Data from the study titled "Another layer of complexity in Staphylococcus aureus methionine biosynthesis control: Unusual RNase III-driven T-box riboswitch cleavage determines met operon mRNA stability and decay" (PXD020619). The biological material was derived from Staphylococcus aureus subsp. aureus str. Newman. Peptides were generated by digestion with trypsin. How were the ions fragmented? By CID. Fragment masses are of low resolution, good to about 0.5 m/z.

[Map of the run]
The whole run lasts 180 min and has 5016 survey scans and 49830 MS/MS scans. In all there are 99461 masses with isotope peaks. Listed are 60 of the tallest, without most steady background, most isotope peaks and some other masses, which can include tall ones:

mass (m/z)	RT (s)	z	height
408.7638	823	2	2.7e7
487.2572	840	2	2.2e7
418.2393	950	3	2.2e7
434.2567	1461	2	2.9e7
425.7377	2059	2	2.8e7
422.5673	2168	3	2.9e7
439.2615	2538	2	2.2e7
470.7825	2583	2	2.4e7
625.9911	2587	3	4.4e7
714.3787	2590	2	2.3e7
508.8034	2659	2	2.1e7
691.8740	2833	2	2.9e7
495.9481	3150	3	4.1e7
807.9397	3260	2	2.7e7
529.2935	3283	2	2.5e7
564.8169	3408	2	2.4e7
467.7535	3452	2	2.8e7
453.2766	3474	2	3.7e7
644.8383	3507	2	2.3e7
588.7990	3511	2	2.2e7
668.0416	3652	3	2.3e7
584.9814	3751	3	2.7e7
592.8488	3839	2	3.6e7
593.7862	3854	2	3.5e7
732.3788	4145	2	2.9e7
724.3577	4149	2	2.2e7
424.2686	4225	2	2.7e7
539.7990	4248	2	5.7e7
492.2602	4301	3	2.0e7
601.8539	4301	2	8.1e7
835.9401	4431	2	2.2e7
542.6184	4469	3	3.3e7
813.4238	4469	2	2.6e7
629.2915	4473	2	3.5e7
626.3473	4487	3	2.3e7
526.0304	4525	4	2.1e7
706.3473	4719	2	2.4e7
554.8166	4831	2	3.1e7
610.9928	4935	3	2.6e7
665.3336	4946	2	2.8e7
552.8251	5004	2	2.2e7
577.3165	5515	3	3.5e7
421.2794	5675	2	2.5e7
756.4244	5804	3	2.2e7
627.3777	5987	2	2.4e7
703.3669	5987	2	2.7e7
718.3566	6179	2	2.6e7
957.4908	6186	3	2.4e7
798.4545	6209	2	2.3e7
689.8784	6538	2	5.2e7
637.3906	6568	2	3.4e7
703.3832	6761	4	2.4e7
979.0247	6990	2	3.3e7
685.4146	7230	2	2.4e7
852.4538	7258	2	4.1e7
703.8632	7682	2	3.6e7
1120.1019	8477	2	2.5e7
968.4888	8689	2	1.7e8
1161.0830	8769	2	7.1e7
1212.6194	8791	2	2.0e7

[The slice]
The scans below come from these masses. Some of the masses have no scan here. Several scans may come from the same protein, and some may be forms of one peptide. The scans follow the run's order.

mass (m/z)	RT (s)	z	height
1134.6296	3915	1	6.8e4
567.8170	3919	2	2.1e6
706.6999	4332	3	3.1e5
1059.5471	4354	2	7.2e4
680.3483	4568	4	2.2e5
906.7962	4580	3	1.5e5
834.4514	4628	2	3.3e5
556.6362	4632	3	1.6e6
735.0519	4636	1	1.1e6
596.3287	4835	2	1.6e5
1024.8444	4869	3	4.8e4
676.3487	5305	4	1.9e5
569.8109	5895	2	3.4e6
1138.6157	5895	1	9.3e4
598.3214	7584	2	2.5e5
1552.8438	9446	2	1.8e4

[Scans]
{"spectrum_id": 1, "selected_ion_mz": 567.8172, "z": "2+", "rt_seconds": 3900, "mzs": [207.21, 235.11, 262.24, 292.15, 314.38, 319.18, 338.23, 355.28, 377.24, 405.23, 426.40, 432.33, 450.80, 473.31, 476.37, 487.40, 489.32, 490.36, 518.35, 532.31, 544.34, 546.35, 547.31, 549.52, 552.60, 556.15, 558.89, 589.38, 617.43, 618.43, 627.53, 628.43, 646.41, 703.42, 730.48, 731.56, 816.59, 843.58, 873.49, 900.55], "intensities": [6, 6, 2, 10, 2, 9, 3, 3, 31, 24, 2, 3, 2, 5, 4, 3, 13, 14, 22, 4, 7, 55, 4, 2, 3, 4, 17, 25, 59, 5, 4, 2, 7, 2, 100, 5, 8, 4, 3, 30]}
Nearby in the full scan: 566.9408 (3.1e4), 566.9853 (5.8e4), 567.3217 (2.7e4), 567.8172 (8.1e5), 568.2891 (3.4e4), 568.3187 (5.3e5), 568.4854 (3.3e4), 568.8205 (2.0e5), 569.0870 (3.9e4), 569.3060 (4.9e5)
Leading candidate: YAGILAGGIGSR, probability 99%
Protein: Ribitol-5-phosphate cytidylyltransferase 1 (tarI1, Q99WW8) (or a close relative)
Fragment ions:
a2	207.21
b2	235.11
y2	262.24
b3	292.15
y3	319.18
a4	377.24
b4	405.23
y4	432.33
y10^2	450.80
y5	489.32
a5	490.36
b5	518.35
y6	546.35
y6 isotope	547.31
precursor-H2O^2	558.89
b6	589.38
y7	617.43
b7	646.41
b8	703.42
y8	730.48
y8 isotope	731.56
b9	816.59
y9	843.58
b10	873.49
y10	900.55

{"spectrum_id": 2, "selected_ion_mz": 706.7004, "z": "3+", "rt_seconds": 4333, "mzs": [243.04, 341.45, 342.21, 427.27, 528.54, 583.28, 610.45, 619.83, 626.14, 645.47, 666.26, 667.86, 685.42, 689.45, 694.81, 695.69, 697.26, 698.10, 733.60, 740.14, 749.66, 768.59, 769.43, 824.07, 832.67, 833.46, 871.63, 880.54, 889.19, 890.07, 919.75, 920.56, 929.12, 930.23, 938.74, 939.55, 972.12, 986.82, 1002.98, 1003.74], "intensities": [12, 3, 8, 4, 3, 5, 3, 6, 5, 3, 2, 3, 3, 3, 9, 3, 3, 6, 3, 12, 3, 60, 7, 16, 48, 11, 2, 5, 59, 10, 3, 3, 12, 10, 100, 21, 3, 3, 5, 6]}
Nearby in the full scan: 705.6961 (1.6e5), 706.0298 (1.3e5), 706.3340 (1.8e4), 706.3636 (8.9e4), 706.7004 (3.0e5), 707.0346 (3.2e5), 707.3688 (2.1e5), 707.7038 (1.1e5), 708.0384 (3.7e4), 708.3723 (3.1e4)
Leading candidate: IEVIQGGSDRNDTIM[Oxidation]NIVK, probability 99%
Protein: Ribitol-5-phosphate cytidylyltransferase 1 (tarI1, Q99WW8)
Fragment ions:
b2	243.04
a4	427.27
b5	583.28
y10^2	610.45
y11^2	667.86
b7	697.26
y13^2	740.14
y14^2	768.59
y15^2	832.67
y16^2	889.19
y17^2	938.74
y18^2	1002.98

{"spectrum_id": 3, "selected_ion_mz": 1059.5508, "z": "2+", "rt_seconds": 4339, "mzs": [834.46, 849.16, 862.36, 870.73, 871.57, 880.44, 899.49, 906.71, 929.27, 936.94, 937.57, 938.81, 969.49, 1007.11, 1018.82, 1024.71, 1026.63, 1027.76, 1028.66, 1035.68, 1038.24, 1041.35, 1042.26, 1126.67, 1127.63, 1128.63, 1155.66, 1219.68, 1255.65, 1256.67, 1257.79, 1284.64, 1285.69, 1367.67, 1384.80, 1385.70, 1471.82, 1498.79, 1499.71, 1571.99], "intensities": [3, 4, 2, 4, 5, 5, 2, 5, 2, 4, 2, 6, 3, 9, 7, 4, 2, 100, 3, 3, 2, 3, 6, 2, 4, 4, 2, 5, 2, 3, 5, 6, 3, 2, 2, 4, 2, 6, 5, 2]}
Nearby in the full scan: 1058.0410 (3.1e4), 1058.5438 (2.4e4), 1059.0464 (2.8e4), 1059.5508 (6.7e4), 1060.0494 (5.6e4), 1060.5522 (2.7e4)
Leading candidate: IEVIQGGSDRNDTIM[Oxidation]NIVK, probability 90%
Protein: Ribitol-5-phosphate cytidylyltransferase 1 (tarI1, Q99WW8)
Fragment ions:
y7	834.46
b9	899.49
y10	1219.68
a12	1256.67
b12	1284.64
b12 isotope	1285.69
b13-H2O	1367.67
b13	1385.70
b14	1498.79
b14 isotope	1499.71

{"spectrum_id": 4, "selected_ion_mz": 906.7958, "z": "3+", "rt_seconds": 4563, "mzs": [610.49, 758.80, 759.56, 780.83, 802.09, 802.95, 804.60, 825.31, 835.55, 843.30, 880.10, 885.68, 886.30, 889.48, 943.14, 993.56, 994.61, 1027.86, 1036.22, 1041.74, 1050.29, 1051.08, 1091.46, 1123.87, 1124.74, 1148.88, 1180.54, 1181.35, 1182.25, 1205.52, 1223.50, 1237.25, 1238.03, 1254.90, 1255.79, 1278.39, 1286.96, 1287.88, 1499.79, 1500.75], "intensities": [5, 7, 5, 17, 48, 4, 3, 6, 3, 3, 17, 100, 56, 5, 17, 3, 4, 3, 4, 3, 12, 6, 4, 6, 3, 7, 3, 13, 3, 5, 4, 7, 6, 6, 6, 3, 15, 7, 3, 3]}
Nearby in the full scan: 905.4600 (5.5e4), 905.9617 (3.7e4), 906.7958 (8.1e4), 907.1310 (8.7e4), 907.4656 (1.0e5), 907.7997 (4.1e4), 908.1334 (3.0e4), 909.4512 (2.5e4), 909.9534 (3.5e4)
Leading candidate: ISDERIEVIQGGSDRNDTIM[Oxidation]NIVK, probability 90%
Protein: Ribitol-5-phosphate cytidylyltransferase 1 (tarI1, Q99WW8)
Fragment ions:
y10^2	610.49
y21^3	802.09
b7	843.30
y16-H2O^2	880.10
b16^2	885.68
b17^2	943.14
b18^2	993.56
b19^2	1050.29
b21^2	1180.54
b22^2	1237.25
b23^2	1286.96
b14	1499.79
b14 isotope	1500.75

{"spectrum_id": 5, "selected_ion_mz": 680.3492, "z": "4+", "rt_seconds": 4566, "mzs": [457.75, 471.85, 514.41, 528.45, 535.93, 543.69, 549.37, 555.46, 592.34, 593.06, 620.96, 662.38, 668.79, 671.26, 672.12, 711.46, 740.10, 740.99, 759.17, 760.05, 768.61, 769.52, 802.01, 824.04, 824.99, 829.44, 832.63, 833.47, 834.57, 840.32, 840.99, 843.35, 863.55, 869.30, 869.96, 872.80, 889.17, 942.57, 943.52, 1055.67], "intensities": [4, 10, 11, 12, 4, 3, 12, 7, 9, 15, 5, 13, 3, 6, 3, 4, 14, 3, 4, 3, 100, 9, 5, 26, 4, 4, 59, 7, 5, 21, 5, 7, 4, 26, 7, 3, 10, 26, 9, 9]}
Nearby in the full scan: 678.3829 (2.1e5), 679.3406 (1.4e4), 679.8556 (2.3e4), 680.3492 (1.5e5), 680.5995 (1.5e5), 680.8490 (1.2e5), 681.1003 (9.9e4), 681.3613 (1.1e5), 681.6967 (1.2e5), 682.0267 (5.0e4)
Relative to scan 2, this peptide measures about 600.29 Da heavier. The peaks in common include scan 2's y13^2, y14^2, y15^2 and y16^2. Moved by the same mass: scan 2's b2 to 843.35 (b7 here).
Leading candidate: ISDERIEVIQGGSDRNDTIM[Oxidation]NIVK, probability 99%
Protein: Ribitol-5-phosphate cytidylyltransferase 1 (tarI1, Q99WW8)
Fragment ions:
b8^2	471.85
b9^2	528.45
b10^2	592.34
b11^2	620.96
y12^2	711.46
y13^2	740.10
y14^2	768.61
y15^2	832.63
y22^3	840.32
b7	843.35
y23^3	869.30
y16^2	889.17
b8	942.57
b8 isotope	943.52
b9	1055.67

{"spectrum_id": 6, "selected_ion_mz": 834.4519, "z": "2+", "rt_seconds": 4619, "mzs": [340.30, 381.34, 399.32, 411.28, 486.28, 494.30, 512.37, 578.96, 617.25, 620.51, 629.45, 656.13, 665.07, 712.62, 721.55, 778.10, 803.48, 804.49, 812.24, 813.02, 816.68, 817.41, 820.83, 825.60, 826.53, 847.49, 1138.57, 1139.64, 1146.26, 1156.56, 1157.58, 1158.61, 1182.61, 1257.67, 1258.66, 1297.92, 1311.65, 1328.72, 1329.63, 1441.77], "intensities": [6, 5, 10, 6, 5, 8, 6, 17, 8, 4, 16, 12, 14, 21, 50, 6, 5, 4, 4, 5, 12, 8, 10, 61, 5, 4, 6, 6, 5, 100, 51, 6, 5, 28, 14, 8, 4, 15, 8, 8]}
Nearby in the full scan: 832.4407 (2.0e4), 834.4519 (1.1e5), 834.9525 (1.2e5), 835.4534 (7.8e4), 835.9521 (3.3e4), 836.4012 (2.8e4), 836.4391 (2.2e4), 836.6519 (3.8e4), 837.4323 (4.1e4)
Leading candidate: IIIATPQQWMTHTK, probability 99%
Protein: Ribitol-5-phosphate cytidylyltransferase 1 (tarI1, Q99WW8)
Fragment ions:
b3	340.30
b4	411.28
y4	486.28
b5-H2O	494.30
b5	512.37
y9^2	578.96
y5	617.25
y10-H2O^2	620.51
y10^2	629.45
y11-H2O^2	656.13
y11^2	665.07
y12-H2O^2	712.62
y12^2	721.55
y13^2	778.10
y6	803.48
precursor-H2O^2	825.60
b8-H2O	847.49
y9-H2O	1138.57
y9-NH3	1139.64
y9	1156.56
y9 isotope	1157.58
b10	1182.61
y10	1257.67
y10 isotope	1258.66
y11-NH3	1311.65
y11	1328.72
y11 isotope	1329.63
y12	1441.77

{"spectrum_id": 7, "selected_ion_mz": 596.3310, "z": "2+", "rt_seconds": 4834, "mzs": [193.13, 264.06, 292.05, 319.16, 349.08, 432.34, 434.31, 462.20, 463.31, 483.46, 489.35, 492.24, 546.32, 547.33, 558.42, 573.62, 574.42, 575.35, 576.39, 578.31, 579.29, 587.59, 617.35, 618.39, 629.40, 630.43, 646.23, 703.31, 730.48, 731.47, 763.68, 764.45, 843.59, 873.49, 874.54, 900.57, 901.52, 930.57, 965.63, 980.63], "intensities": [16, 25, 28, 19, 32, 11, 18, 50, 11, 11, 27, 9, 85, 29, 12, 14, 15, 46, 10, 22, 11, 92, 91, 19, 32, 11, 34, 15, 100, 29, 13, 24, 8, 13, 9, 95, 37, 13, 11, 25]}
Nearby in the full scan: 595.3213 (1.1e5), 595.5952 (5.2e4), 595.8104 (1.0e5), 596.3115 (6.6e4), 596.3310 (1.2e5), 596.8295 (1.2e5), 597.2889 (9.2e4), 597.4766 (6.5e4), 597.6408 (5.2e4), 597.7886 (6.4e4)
Against scan 1, the neutral mass is about 57.03 Da heavier. The peaks in common include scan 1's y3, y4, y5, y6, y7, y8, y9 and y10. Moved by the same mass: that scan's b2 to 292.05, b3 to 349.08, b4 to 462.20, b5 to 575.35, b6 to 646.23.
Leading candidate: [Carbamidomethyl]-YAGILAGGIGSR, probability 75%
Protein: Ribitol-5-phosphate cytidylyltransferase 1 (tarI1, Q99WW8) (or a close relative), if the peptide is right
Fragment ions:
a1	193.13
a2	264.06
b2	292.05
y3	319.16
b3	349.08
y4	432.34
a4	434.31
b4	462.20
b4 isotope	463.31
y5	489.35
y6	546.32
b5	575.35
b5 isotope	576.39
precursor-H2O^2	587.59
y7	617.35
y7 isotope	618.39
b6	646.23
b7	703.31
y8	730.48
y8 isotope	731.47
y9	843.59
b9	873.49
b9 isotope	874.54
y10	900.57
y10 isotope	901.52
b10	930.57

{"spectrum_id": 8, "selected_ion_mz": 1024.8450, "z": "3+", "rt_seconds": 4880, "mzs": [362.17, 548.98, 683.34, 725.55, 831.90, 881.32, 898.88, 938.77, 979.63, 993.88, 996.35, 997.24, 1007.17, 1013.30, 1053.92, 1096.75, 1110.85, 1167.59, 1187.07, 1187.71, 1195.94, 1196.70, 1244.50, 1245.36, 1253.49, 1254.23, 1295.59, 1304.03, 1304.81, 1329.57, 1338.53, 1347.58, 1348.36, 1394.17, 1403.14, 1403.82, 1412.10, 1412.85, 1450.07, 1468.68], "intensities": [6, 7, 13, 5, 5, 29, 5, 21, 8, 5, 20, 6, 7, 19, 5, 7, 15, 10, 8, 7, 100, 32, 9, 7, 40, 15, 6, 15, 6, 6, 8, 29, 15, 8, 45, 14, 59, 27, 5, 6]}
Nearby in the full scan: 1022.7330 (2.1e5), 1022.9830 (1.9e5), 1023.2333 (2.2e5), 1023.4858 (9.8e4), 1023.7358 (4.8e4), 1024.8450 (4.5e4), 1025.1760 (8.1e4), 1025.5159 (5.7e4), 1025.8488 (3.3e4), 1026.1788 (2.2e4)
Leading candidate: no confident match

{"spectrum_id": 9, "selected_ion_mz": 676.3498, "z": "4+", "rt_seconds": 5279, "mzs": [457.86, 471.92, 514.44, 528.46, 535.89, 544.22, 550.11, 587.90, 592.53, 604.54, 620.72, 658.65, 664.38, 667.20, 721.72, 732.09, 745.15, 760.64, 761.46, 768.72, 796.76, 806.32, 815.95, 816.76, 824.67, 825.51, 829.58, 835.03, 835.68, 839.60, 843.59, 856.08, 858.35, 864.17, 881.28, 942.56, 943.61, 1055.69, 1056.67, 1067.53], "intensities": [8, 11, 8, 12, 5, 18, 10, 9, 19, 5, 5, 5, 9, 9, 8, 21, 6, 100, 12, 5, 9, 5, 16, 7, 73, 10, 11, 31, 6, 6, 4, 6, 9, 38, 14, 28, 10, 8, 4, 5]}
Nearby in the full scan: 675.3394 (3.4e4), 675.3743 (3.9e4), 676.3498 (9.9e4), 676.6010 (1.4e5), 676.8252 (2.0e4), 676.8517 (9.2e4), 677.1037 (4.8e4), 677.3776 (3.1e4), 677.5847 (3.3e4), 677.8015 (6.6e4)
Compared with scan 5, the neutral mass is about 16.00 Da lighter. Shared peaks include that scan's b7, b8, b8^2, b9, b9^2 and b10^2. Shifted by that mass, divided by the ion's charge: scan 5's y13^2 to 732.09, y14^2 to 760.64, y15^2 to 824.67, y16^2 to 881.28, y22^3 to 835.03.
Leading candidate: ISDERIEVIQGGSDRNDTIMNIVK, probability 90%
Protein: Ribitol-5-phosphate cytidylyltransferase 1 (tarI1, Q99WW8)
Fragment ions:
b8^2	471.92
b9^2	528.46
y15^3	550.11
y16^3	587.90
b10^2	592.53
y5	604.54
y13^2	732.09
y14^2	760.64
y21^3	796.76
y15^2	824.67
y22^3	835.03
b7	843.59
y23^3	864.17
y16^2	881.28
b8	942.56
b8 isotope	943.61
b9	1055.69
b9 isotope	1056.67

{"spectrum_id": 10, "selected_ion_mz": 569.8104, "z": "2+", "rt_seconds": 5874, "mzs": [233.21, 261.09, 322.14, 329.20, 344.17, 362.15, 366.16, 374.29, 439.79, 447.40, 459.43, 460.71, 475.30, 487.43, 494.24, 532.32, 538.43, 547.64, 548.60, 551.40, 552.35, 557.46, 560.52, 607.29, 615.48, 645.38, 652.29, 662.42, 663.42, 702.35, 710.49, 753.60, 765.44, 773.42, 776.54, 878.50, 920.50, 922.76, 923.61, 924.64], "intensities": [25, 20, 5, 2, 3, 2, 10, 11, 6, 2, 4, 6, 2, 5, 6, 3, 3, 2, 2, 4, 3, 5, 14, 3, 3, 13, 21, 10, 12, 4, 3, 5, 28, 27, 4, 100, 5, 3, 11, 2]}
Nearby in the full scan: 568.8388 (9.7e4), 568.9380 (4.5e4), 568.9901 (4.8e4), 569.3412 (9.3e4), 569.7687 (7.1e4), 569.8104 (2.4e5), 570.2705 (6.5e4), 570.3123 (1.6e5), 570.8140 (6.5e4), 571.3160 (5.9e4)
Leading candidate: FILINDFEK, probability 99%
Protein: Ribitol-5-phosphate cytidylyltransferase 1 (tarI1, Q99WW8)
Fragment ions:
a2	233.21
b2	261.09
b3	374.29
y7^2	439.79
a4	459.43
b4	487.43
y4	538.43
y5	652.29
y6	765.44
y7	878.50

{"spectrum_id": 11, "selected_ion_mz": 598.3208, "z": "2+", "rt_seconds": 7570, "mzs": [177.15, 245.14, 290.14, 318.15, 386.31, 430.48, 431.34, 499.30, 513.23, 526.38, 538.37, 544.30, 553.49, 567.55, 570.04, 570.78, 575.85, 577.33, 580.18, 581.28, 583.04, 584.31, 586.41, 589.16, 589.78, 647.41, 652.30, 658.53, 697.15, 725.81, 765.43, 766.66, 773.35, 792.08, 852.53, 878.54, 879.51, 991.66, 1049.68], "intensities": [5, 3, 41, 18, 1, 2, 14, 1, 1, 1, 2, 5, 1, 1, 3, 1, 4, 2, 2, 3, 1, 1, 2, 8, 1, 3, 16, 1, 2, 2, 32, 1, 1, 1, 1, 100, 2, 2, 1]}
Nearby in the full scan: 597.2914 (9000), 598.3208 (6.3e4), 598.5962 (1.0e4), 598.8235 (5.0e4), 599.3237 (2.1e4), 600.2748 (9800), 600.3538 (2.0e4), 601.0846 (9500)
Relative to scan 10, this peptide measures about 57.02 Da heavier. The peaks in common include scan 10's y4, y5, y6 and y7. Moved by the same mass: scan 10's b2 to 318.15, b3 to 431.34, b4 to 544.30.
Leading candidate: [Carbamidomethyl]-FILINDFEK, probability 85%
Protein: Ribitol-5-phosphate cytidylyltransferase 1 (tarI1, Q99WW8)
Fragment ions:
a1	177.15
a2	290.14
b2	318.15
b3	431.34
y4	538.37
b4	544.30
precursor-H2O^2	589.16
y5	652.30
y6	765.43
y7	878.54
y7 isotope	879.51
y8	991.66

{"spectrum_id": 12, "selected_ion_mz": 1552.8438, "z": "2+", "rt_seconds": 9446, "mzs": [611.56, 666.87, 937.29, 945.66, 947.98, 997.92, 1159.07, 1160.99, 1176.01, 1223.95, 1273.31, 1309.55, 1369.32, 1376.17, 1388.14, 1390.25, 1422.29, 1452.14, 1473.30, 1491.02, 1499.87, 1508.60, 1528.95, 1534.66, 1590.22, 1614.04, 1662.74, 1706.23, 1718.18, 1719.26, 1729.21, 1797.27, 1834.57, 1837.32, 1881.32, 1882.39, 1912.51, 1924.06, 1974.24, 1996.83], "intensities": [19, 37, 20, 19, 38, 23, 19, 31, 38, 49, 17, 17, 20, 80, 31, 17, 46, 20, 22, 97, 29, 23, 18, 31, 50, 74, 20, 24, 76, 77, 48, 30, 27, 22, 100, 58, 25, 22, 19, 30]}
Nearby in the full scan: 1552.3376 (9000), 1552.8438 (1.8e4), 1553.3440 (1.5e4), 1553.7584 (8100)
Leading candidate: IIKENIQAALEYGAVDTVIDAIDTIVTSK with an M+1 precursor, probability 90%
Protein: Ribitol-5-phosphate cytidylyltransferase 1 (tarI1, Q99WW8)
Fragment ions:
y9	947.98
y11	1176.01
b11	1223.95
y13	1376.17
y14	1491.02
y15	1590.22
b15	1614.04
y17	1718.18
y17 isotope	1719.26
b16	1729.21
y18	1881.32
y18 isotope	1882.39

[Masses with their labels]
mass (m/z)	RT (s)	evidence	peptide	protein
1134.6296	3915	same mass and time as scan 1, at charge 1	YAGILAGGIGSR	tarI1 (or a close relative)
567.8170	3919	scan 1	YAGILAGGIGSR	tarI1 (or a close relative)
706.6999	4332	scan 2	IEVIQGGSDRNDTIM[Oxidation]NIVK	tarI1
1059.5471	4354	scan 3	IEVIQGGSDRNDTIM[Oxidation]NIVK	tarI1
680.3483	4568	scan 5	ISDERIEVIQGGSDRNDTIM[Oxidation]NIVK	tarI1
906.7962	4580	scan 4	ISDERIEVIQGGSDRNDTIM[Oxidation]NIVK	tarI1
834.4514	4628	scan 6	IIIATPQQWMTHTK	tarI1
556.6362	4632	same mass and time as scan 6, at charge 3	IIIATPQQWMTHTK	tarI1
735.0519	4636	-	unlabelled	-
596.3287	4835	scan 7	[Carbamidomethyl]-YAGILAGGIGSR (uncertain)	tarI1 (or a close relative), if the peptide is right
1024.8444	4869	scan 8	unlabelled	-
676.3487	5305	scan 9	ISDERIEVIQGGSDRNDTIMNIVK	tarI1
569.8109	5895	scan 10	FILINDFEK	tarI1
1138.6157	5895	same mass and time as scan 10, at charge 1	FILINDFEK	tarI1
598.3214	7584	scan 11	[Carbamidomethyl]-FILINDFEK	tarI1
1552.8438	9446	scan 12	IIKENIQAALEYGAVDTVIDAIDTIVTSK with an M+1 precursor	tarI1

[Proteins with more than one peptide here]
- Scans 1, 2, 3, 4, 5, 6, 9, 10, 11 and 12: 6 peptides of Ribitol-5-phosphate cytidylyltransferase 1 (tarI1, Q99WW8). These scans cover residues 3-14, 40-62, 70-93 and 121-149 of its 238 residues. 1 of the peptides could also come from a close relative. Scan 7 may belong here too.